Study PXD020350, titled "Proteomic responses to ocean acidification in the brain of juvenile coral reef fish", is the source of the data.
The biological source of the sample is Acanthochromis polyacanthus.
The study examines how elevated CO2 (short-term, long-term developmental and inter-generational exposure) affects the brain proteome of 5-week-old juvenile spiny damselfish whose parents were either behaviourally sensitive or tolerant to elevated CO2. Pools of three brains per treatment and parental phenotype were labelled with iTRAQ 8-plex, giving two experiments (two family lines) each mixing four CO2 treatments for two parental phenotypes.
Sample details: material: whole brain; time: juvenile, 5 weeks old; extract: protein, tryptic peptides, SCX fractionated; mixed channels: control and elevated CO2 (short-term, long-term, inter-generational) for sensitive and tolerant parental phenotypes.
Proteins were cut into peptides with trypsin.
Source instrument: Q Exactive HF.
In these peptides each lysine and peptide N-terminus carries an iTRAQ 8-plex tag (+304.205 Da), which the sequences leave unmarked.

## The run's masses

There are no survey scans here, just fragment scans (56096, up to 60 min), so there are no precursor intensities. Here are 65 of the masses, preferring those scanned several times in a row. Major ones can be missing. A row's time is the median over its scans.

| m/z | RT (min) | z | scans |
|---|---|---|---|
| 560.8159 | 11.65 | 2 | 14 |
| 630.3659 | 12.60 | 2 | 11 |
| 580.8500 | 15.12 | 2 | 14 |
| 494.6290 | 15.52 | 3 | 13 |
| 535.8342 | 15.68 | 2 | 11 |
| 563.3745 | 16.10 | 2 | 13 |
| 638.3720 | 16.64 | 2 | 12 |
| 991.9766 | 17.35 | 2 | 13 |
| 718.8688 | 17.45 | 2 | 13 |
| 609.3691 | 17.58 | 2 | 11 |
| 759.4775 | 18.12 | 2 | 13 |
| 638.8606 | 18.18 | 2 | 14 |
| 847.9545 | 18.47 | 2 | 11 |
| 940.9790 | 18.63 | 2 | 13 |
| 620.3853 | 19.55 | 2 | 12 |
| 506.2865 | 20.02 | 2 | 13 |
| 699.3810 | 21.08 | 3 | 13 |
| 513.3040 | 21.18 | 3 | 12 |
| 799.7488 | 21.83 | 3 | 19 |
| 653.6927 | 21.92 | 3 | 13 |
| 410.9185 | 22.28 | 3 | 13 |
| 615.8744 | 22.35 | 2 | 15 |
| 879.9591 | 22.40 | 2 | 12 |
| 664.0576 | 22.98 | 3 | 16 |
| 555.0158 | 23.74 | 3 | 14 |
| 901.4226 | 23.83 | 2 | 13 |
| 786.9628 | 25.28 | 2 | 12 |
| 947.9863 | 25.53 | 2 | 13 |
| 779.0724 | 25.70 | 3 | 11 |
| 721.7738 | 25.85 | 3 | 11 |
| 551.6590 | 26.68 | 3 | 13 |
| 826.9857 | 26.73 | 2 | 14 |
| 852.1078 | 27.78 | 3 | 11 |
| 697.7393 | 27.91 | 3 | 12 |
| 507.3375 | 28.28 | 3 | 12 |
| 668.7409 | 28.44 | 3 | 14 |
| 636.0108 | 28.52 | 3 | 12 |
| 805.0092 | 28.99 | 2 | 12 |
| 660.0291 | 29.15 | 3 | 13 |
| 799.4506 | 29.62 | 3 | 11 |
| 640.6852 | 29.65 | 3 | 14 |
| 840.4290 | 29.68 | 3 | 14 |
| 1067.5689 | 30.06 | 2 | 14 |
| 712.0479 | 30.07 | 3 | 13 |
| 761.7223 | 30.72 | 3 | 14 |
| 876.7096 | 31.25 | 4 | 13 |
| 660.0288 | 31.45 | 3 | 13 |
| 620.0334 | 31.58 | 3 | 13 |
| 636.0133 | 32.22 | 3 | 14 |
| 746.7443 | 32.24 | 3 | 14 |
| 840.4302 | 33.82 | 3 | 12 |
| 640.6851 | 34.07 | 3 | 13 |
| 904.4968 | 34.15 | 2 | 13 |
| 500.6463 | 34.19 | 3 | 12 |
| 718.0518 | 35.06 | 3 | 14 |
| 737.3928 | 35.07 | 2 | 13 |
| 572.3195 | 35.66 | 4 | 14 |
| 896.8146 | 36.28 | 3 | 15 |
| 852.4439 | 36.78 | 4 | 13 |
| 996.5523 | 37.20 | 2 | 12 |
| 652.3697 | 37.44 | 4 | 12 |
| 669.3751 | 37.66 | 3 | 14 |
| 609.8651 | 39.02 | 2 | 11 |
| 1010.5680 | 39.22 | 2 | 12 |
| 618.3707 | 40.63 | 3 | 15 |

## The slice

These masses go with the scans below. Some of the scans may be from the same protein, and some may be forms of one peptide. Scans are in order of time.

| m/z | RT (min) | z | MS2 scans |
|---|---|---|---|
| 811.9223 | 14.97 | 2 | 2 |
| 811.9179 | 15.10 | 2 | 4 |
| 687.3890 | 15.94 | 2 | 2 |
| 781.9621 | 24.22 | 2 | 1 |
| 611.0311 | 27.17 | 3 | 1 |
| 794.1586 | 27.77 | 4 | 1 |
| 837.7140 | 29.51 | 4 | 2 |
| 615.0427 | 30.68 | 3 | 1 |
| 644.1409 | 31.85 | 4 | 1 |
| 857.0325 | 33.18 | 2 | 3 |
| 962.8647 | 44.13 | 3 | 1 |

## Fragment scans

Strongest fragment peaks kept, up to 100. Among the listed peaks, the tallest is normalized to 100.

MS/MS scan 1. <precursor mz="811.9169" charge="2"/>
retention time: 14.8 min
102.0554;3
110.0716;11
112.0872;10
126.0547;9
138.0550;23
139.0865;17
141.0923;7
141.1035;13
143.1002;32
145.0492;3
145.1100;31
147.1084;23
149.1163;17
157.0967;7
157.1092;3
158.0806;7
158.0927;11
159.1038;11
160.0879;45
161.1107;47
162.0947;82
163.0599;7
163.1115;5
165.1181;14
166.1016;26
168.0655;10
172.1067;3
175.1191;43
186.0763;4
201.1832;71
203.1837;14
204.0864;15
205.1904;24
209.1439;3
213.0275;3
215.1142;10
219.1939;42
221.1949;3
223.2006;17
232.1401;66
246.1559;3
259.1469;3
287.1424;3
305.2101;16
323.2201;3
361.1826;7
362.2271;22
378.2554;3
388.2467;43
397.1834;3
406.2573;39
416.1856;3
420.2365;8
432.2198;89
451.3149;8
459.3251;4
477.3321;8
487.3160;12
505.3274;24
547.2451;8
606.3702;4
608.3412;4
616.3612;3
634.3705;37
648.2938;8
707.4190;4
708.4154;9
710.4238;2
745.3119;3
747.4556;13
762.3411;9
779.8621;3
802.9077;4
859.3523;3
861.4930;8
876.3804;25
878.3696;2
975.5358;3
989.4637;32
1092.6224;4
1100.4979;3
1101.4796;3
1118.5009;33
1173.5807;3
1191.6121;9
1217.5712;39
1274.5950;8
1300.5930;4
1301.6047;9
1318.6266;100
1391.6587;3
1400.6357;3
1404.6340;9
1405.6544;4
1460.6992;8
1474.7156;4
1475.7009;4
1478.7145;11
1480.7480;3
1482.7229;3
Call: TVEINNTDAEGR 99%
Source protein: Aminopeptidase like 1 (A0A3Q1GBX2)
Labelled peaks: imm(E) = 102.0554 | imm(R-NH3) = 112.0872 | y1-H2O = 157.1092 | y1-NH3 = 158.0927 | y1 = 175.1191 | y2-NH3 = 215.1142 | y2 = 232.1401 | intact tag = 305.2101 | y3 = 361.1826 | b1 = 406.2573 | y4 = 432.2198 | a2 = 477.3321 | b2-H2O = 487.3160 | b2 = 505.3274 | y5 = 547.2451 | a3 = 606.3702 | b3-H2O = 616.3612 | b3 = 634.3705 | y6 = 648.2938 | y7-NH3 = 745.3119 | b4 = 747.4556 | y7 = 762.3411 | precursor-H2O²⁺ = 802.9077 | y8-NH3 = 859.3523 | b5 = 861.4930 | y8 = 876.3804 | b6 = 975.5358 | y9 = 989.4637 | y10-H2O = 1100.4979 | y10-NH3 = 1101.4796 | y10 = 1118.5009 | b8 = 1191.6121 | y11 = 1217.5712

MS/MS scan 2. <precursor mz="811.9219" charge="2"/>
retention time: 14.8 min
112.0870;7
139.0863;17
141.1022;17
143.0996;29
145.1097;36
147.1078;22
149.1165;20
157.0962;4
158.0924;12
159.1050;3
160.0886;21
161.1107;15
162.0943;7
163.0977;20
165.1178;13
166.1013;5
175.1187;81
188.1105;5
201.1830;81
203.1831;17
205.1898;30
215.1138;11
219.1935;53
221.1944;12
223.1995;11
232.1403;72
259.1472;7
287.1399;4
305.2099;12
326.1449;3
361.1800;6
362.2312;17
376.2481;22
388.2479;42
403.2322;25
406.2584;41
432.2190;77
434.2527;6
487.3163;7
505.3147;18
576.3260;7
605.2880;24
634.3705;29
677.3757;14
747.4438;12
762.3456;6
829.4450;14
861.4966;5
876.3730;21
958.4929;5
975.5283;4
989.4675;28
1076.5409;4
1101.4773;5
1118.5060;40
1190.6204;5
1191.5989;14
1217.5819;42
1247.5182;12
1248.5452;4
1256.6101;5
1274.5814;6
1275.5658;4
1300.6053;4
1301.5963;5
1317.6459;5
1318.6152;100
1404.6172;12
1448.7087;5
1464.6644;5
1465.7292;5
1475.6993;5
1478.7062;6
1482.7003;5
Same precursor as scan 1 and at about the same time. Shared peaks include that scan's y2, y3, y4, y7, y8, y9, y10 and y11.
Call: TVEINNTDAEGR 90%
Source protein: Aminopeptidase like 1 (A0A3Q1GBX2)
Labelled peaks: imm(R-NH3) = 112.0870 | y1-NH3 = 158.0924 | y1 = 175.1187 | y2-NH3 = 215.1138 | y2 = 232.1403 | intact tag = 305.2099 | y3 = 361.1800 | b1 = 406.2584 | y4 = 432.2190 | b2-H2O = 487.3163 | b3 = 634.3705 | b4 = 747.4438 | y7 = 762.3456 | b5 = 861.4966 | y8 = 876.3730 | b6 = 975.5283 | y9 = 989.4675 | y10-NH3 = 1101.4773 | y10 = 1118.5060 | b8 = 1191.5989 | y11 = 1217.5819 | b11 = 1448.7087

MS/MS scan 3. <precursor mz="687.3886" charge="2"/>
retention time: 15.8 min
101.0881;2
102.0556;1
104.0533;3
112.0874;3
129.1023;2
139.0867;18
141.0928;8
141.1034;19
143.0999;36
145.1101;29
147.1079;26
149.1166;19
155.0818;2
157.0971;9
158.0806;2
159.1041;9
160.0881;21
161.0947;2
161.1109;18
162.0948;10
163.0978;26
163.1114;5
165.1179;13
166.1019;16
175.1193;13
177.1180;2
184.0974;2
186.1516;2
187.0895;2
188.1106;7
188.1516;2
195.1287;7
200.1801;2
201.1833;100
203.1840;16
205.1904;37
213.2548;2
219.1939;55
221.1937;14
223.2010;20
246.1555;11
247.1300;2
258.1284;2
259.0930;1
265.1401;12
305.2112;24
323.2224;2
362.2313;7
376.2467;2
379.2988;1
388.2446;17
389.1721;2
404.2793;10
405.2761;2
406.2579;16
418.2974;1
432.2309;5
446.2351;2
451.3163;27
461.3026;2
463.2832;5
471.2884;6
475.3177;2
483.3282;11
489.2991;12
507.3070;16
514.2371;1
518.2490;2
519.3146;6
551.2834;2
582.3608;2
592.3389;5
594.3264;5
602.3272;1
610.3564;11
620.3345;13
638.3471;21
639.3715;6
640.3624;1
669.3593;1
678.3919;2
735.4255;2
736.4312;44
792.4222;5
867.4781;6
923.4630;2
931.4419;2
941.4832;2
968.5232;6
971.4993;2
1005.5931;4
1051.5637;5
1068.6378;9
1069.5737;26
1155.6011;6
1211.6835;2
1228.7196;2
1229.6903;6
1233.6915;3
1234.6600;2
Call: TTMPGMK 99%
Source protein: Aminopeptidase like 1 (A0A3Q1GBX2)
Labelled peaks: imm(M) = 104.0533 | intact tag = 305.2112 | b1 = 406.2579 | y1 = 451.3163 | b2-H2O = 489.2991 | b2 = 507.3070 | y2 = 582.3608 | a3 = 610.3564 | b3-H2O = 620.3345 | b3 = 638.3471 | y3 = 639.3715 | precursor-H2O²⁺ = 678.3919 | y4 = 736.4312 | b5 = 792.4222 | y5 = 867.4781 | b6 = 923.4630 | y6 = 968.5232

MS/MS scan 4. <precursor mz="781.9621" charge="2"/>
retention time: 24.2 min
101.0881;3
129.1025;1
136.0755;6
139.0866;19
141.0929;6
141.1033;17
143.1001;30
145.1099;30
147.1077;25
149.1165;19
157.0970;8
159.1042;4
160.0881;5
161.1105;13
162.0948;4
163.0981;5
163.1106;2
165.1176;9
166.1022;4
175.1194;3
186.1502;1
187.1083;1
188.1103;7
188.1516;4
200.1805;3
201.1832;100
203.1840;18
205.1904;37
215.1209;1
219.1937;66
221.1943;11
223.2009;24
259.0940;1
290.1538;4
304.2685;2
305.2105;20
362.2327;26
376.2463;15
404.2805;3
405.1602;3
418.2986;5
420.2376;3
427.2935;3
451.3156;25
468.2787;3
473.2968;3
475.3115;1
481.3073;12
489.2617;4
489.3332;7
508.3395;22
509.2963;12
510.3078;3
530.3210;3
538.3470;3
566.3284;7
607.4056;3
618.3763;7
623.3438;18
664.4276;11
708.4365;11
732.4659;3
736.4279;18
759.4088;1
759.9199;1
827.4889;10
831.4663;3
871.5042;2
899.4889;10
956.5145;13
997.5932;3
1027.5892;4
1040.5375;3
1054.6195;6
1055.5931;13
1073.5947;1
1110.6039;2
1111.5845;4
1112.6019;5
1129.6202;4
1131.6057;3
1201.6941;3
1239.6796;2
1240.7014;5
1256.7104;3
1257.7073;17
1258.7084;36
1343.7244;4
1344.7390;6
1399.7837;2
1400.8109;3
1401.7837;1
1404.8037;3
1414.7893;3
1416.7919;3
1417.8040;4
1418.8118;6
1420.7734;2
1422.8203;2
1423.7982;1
Call: GFGGIYGVGK 99%
Source protein: Aminopeptidase like 1 (A0A3Q1GBX2)
Labelled peaks: imm(Y) = 136.0755 | intact tag = 305.2105 | b1 = 362.2327 | y1 = 451.3156 | a2 = 481.3073 | y2 = 508.3395 | b2 = 509.2963 | b3 = 566.3284 | y3 = 607.4056 | b4 = 623.3438 | y4 = 664.4276 | a5 = 708.4365 | b5 = 736.4279 | y5 = 827.4889 | b6 = 899.4889 | b7 = 956.5145 | y7 = 997.5932 | a8 = 1027.5892 | y8 = 1054.6195 | b8 = 1055.5931 | b9 = 1112.6019 | y9 = 1201.6941

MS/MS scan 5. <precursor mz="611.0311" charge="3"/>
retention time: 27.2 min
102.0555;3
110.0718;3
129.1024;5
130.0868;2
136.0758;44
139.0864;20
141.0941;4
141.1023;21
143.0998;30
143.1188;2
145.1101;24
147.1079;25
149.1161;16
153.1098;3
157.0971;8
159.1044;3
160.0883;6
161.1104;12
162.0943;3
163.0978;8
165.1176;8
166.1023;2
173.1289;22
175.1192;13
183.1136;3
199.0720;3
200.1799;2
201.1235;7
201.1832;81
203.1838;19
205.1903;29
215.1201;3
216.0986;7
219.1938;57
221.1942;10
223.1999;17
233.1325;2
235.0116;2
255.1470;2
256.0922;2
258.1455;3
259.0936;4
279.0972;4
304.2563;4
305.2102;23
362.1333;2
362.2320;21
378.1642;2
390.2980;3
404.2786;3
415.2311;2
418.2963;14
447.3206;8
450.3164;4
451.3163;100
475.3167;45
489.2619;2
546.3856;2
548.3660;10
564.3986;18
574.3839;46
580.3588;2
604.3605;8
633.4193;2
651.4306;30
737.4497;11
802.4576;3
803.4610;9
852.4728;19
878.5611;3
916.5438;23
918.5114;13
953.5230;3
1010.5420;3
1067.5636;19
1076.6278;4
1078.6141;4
Call: GIVYDTGGLSIK 99%
Source protein: Aminopeptidase like 1 (A0A3Q1GBX2)
Labelled peaks: imm(Y) = 136.0758 | internal-TGG = 216.0986 | internal-GLS = 258.1455 | intact tag = 305.2102 | b1 = 362.2320 | internal-VYD = 378.1642 | a2 = 447.3206 | y1 = 451.3163 | b2 = 475.3167 | a3 = 546.3856 | y2 = 564.3986 | b3 = 574.3839 | y3-H2O = 633.4193 | y3 = 651.4306 | b4 = 737.4497 | b5 = 852.4728 | y6 = 878.5611 | b6 = 953.5230 | b7 = 1010.5420 | b8 = 1067.5636 | y8-H2O = 1076.6278

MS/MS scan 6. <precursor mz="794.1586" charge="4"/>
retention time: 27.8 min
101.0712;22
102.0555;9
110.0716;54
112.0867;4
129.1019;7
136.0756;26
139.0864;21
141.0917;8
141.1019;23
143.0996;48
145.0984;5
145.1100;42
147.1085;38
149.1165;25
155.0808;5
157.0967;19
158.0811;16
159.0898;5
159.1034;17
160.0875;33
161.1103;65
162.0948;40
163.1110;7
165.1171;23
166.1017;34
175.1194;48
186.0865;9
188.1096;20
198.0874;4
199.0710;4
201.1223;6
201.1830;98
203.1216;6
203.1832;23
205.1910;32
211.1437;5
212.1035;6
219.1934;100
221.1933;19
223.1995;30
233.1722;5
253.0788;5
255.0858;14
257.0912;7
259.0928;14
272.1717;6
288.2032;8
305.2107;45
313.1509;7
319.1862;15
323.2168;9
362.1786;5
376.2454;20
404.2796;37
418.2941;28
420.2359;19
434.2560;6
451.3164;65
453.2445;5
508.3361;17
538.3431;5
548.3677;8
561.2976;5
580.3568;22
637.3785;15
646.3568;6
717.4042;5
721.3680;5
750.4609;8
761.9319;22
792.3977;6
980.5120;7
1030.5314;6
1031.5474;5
Call: no confident match

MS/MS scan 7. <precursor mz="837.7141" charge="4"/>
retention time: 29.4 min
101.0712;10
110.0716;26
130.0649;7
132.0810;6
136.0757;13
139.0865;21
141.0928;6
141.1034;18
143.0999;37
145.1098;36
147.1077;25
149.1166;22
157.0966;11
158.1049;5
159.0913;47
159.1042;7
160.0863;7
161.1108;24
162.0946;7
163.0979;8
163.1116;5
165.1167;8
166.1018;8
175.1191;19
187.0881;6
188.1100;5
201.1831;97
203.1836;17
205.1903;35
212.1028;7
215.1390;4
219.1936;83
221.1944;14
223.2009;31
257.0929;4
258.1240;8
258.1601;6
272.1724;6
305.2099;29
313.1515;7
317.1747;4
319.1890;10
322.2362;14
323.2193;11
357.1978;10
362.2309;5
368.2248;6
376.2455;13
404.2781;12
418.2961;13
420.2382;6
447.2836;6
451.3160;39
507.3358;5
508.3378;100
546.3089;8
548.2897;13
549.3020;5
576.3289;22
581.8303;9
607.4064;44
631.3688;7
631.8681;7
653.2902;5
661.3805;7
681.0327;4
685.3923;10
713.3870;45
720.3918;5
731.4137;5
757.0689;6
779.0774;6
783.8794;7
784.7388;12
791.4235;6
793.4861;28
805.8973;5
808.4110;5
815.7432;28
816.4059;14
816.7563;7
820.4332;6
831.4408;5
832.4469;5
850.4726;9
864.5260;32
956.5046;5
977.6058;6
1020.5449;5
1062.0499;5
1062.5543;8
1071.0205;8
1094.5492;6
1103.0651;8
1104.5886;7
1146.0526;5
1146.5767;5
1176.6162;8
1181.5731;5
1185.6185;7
Call: AAEHPPALAVLSHTPDGATQTIAWVGK isolated at M+1 98%
Source protein: Aminopeptidase like 1 (A0A3Q1GBX2)
Labelled peaks: imm(Q) = 101.0712 | imm(H) = 110.0716 | imm(W) = 159.0913 | intact tag = 305.2099 | b4²⁺ = 357.1978 | b1 = 376.2455 | b2 = 447.2836 | y1 = 451.3160 | y2 = 508.3378 | b8²⁺ = 546.3089 | b3 = 576.3289 | b9²⁺ = 581.8303 | y3 = 607.4064 | b10²⁺ = 631.3688 | b10²⁺ iso1 = 631.8681 | a4 = 685.3923 | b4 = 713.3870 | b12²⁺ = 731.4137 | b20³⁺ = 757.0689 | y4 = 793.4861 | b14²⁺ = 850.4726 | y5 = 864.5260 | b16²⁺ = 956.5046 | y6 = 977.6058 | b18²⁺ = 1020.5449 | b19-H2O²⁺ = 1062.0499 | b19-H2O²⁺ iso1 = 1062.5543 | b21-H2O²⁺ = 1176.6162 | b21²⁺ = 1185.6185

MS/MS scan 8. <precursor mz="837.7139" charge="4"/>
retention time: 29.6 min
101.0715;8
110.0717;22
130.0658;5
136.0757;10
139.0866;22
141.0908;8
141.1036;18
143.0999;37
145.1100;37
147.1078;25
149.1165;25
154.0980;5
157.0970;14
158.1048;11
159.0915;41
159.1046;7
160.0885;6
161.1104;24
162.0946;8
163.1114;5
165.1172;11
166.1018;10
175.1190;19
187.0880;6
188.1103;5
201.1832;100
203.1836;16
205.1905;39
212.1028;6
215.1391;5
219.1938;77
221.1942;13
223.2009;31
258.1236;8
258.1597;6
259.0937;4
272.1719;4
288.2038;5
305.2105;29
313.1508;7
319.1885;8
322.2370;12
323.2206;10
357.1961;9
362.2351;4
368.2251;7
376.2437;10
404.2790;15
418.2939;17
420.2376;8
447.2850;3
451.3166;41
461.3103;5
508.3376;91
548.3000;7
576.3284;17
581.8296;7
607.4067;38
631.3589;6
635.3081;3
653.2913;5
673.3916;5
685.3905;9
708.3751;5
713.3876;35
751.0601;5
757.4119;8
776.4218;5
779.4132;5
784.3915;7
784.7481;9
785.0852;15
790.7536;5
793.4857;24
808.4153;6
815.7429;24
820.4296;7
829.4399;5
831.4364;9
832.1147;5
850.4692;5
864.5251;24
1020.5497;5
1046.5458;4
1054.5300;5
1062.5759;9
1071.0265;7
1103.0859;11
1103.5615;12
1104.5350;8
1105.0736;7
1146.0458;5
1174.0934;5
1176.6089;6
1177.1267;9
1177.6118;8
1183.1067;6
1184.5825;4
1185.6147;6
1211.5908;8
Call: AAEHPPALAVLSHTPDGATQTIAWVGK isolated at M+1 98%
Source protein: Aminopeptidase like 1 (A0A3Q1GBX2)
Labelled peaks: imm(Q) = 101.0715 | imm(H) = 110.0717 | imm(W) = 159.0915 | intact tag = 305.2105 | b4²⁺ = 357.1961 | b1 = 376.2437 | b2 = 447.2850 | y1 = 451.3166 | y2 = 508.3376 | b3 = 576.3284 | b9²⁺ = 581.8296 | y3 = 607.4067 | b10²⁺ = 631.3589 | a4 = 685.3905 | b4 = 713.3876 | b21³⁺ = 790.7536 | y4 = 793.4857 | b14²⁺ = 850.4692 | y5 = 864.5251 | b18²⁺ = 1020.5497 | b21-H2O²⁺ = 1176.6089 | b21²⁺ = 1185.6147

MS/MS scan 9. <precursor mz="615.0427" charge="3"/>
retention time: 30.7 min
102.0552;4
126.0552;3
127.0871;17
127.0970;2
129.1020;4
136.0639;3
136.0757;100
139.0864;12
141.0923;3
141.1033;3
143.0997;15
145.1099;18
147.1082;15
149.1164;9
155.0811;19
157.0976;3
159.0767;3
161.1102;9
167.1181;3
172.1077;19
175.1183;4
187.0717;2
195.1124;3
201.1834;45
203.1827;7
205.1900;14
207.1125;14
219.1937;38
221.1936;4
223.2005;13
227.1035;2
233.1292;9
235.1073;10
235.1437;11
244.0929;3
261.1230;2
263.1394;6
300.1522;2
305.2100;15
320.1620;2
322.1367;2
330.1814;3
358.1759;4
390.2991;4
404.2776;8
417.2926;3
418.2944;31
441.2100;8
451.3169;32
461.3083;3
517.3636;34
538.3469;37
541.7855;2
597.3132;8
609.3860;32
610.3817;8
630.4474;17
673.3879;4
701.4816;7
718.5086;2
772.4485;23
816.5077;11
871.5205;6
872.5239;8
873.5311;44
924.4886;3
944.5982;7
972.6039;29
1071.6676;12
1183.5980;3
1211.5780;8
Call: LVLADGVVYASK 99%
Source protein: Aminopeptidase like 1 (A0A3Q1GBX2)
Labelled peaks: internal-GV-CO = 129.1020 | imm(Y) = 136.0757 | internal-GV = 157.0976 | internal-AS = 159.0767 | internal-AD = 187.0717 | internal-YA-CO = 207.1125 | internal-YA = 235.1073 | internal-VY-CO = 235.1437 | internal-ADG = 244.0929 | internal-VY = 263.1394 | internal-LAD = 300.1522 | intact tag = 305.2100 | internal-YAS = 322.1367 | a1 = 390.2991 | b1 = 418.2944 | y1 = 451.3169 | b2 = 517.3636 | y2 = 538.3469 | y3 = 609.3860 | b3 = 630.4474 | b4 = 701.4816 | y4 = 772.4485 | b5 = 816.5077 | y5 = 871.5205 | b6 = 873.5311 | b7 = 972.6039 | b8 = 1071.6676

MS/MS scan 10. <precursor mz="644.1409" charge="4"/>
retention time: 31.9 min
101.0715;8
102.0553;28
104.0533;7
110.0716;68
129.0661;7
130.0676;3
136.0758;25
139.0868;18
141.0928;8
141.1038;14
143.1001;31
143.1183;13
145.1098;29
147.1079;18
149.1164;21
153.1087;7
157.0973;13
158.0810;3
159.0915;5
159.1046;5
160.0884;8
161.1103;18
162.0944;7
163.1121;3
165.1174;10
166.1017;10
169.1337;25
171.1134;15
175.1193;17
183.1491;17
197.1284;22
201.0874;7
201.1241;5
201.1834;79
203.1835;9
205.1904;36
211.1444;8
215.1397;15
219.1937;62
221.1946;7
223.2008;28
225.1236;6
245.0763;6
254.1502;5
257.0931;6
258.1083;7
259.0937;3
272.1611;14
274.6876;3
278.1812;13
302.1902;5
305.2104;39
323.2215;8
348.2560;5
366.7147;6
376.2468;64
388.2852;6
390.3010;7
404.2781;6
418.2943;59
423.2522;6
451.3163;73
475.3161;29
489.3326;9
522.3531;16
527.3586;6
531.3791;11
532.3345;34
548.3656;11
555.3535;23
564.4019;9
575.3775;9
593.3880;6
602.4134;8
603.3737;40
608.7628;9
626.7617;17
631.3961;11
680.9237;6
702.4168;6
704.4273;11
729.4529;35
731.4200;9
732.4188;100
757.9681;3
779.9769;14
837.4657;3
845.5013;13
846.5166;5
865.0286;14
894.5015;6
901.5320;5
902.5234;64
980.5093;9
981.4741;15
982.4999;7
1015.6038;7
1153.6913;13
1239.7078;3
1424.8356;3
Call: AVGAELGITPVIIRGEELK 99%
Source protein: Aminopeptidase like 1 (A0A3Q1GBX2)
Labelled peaks: imm(E) = 102.0553 | internal-GIT-H2O = 254.1502 | internal-GAE = 258.1083 | internal-GIT = 272.1611 | intact tag = 305.2104 | a1 = 348.2560 | b1 = 376.2468 | y1 = 451.3163 | b2 = 475.3161 | b3 = 532.3345 | y2 = 564.4019 | a4 = 575.3775 | b4 = 603.3737 | y8²⁺ = 631.3961 | y9²⁺ = 680.9237 | a5 = 704.4273 | y10²⁺ = 729.4529 | b5 = 732.4188 | y11²⁺ = 779.9769 | b6 = 845.5013 | y13²⁺ = 865.0286 | b7 = 902.5234 | b8 = 1015.6038

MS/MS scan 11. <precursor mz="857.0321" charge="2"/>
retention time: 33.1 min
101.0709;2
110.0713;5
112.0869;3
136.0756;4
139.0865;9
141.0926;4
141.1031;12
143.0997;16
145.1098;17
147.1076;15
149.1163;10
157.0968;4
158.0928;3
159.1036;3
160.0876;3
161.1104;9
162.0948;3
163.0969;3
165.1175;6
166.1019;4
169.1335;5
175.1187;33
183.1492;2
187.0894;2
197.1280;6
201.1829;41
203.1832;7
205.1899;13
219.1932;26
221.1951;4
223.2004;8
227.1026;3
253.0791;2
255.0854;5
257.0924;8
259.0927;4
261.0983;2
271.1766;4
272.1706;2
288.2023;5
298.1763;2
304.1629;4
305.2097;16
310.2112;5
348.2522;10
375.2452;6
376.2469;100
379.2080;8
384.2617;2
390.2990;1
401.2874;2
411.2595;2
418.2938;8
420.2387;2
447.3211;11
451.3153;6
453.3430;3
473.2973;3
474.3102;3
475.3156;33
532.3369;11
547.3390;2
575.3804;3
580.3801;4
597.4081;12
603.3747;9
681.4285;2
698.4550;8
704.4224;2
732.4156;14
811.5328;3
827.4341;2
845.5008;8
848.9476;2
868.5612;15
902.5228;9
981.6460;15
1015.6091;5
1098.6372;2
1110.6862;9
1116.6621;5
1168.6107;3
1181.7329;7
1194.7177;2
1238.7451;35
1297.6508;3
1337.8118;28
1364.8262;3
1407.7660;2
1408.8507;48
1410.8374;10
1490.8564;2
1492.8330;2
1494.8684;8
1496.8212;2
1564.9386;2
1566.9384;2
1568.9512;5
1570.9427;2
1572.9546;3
Compared with scan 10, the neutral mass is about 860.48 Da lighter. The peaks in common include that scan's b1, b2, b3, b4, b5, b6, b7 and b8.
Call: AVGAELGITPVIIR 99%
Source protein: Aminopeptidase like 1 (A0A3Q1GBX2)
Labelled peaks: imm(R-NH3) = 112.0869 | internal-VG = 157.0968 | y1-NH3 = 158.0928 | internal-PV-CO = 169.1335 | y1 = 175.1187 | internal-PV = 197.1280 | y2-NH3 = 271.1766 | y2 = 288.2023 | internal-TPV = 298.1763 | intact tag = 305.2097 | internal-PVI = 310.2112 | a1 = 348.2522 | b1 = 376.2469 | y3-NH3 = 384.2617 | y3 = 401.2874 | internal-ITPV = 411.2595 | a2 = 447.3211 | b2 = 475.3156 | b3 = 532.3369 | y10-NH3²⁺ = 547.3390 | a4 = 575.3804 | y5-NH3 = 580.3801 | y5 = 597.4081 | b4 = 603.3747 | y6-NH3 = 681.4285 | y6 = 698.4550 | a5 = 704.4224 | b5 = 732.4156 | y7 = 811.5328 | b6 = 845.5008 | y8 = 868.5612 | b7 = 902.5228 | y9 = 981.6460 | b8 = 1015.6091 | b9-H2O = 1098.6372 | y10 = 1110.6862 | b9 = 1116.6621 | y11 = 1181.7329 | y12 = 1238.7451 | y13 = 1337.8118

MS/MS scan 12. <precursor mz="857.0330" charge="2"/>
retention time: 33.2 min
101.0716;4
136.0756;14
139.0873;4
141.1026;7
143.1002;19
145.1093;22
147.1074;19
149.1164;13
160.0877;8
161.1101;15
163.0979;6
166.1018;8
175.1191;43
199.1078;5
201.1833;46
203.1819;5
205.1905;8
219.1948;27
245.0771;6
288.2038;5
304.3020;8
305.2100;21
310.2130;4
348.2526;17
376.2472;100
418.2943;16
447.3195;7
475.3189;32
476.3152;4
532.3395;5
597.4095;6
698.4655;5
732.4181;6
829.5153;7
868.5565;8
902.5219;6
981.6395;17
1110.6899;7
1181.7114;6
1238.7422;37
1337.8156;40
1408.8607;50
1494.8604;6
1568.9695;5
Same precursor as scan 11 and at about the same time. Shared peaks include that scan's y5, y6, y8, y9, y10, y11, y12 and y13.
Call: AVGAELGITPVIIR 99%
Source protein: Aminopeptidase like 1 (A0A3Q1GBX2)
Labelled peaks: y1 = 175.1191 | internal-TP = 199.1078 | y2 = 288.2038 | intact tag = 305.2100 | internal-PVI = 310.2130 | a1 = 348.2526 | b1 = 376.2472 | a2 = 447.3195 | b2 = 475.3189 | b3 = 532.3395 | y5 = 597.4095 | y6 = 698.4655 | b5 = 732.4181 | y8 = 868.5565 | b7 = 902.5219 | y9 = 981.6395 | y10 = 1110.6899 | y11 = 1181.7114 | y12 = 1238.7422 | y13 = 1337.8156

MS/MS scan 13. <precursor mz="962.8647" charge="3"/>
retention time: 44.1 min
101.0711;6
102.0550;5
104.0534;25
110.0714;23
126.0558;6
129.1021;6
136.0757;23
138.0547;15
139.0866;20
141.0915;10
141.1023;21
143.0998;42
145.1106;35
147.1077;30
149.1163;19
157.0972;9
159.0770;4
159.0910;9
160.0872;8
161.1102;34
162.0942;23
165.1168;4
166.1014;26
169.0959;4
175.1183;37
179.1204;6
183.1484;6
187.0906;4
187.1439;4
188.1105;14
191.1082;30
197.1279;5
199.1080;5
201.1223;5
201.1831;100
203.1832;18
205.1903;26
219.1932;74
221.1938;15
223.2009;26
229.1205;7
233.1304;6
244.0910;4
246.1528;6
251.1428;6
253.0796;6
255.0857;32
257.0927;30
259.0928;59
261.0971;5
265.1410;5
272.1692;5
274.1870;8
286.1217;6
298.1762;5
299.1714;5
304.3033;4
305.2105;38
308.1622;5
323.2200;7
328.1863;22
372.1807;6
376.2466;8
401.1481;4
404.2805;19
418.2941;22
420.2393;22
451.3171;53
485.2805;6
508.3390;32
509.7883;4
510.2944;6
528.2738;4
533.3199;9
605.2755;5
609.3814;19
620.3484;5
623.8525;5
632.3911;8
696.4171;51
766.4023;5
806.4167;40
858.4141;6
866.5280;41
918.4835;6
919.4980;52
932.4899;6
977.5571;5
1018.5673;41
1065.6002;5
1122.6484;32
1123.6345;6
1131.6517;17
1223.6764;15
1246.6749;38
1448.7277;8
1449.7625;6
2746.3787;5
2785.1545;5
Call: DLSADIVLDMATLTGAQGISTGK isolated at M+1 99%
Source protein: Aminopeptidase like 1 (A0A3Q1GBX2)
Labelled peaks: imm(Q) = 101.0711 | imm(M) = 104.0534 | internal-QGI = 299.1714 | intact tag = 305.2105 | internal-DIV = 328.1863 | b1 = 420.2393 | y1 = 451.3171 | y2 = 508.3390 | b2 = 533.3199 | y3 = 609.3814 | b3 = 620.3484 | y4 = 696.4171 | b5 = 806.4167 | y6 = 866.5280 | b6 = 919.4980 | y7-NH3 = 977.5571 | b7 = 1018.5673 | y8 = 1065.6002 | y9 = 1122.6484 | b8 = 1131.6517 | y10 = 1223.6764 | b9 = 1246.6749

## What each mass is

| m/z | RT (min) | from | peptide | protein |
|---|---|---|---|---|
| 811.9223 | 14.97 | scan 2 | TVEINNTDAEGR | Aminopeptidase like 1 (A0A3Q1GBX2) |
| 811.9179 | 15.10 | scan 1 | TVEINNTDAEGR | Aminopeptidase like 1 (A0A3Q1GBX2) |
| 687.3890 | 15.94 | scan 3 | TTMPGMK | Aminopeptidase like 1 (A0A3Q1GBX2) |
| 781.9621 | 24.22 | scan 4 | GFGGIYGVGK | Aminopeptidase like 1 (A0A3Q1GBX2) |
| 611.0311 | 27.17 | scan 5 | GIVYDTGGLSIK | Aminopeptidase like 1 (A0A3Q1GBX2) |
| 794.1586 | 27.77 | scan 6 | unlabelled | - |
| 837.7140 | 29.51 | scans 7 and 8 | AAEHPPALAVLSHTPDGATQTIAWVGK isolated at M+1 | Aminopeptidase like 1 (A0A3Q1GBX2) |
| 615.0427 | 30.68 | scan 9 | LVLADGVVYASK | Aminopeptidase like 1 (A0A3Q1GBX2) |
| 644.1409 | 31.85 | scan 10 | AVGAELGITPVIIRGEELK | Aminopeptidase like 1 (A0A3Q1GBX2) |
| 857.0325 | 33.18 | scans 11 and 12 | AVGAELGITPVIIR | Aminopeptidase like 1 (A0A3Q1GBX2) |
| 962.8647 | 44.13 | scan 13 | DLSADIVLDMATLTGAQGISTGK isolated at M+1 | Aminopeptidase like 1 (A0A3Q1GBX2) |

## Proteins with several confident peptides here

- Scans 1, 2, 3, 4, 5, 7, 8, 9, 10, 11, 12 and 13: 9 peptides of Aminopeptidase like 1 (A0A3Q1GBX2). These scans cover residues 203-221, 224-272, 275-281 and 335-381 of its 523 residues.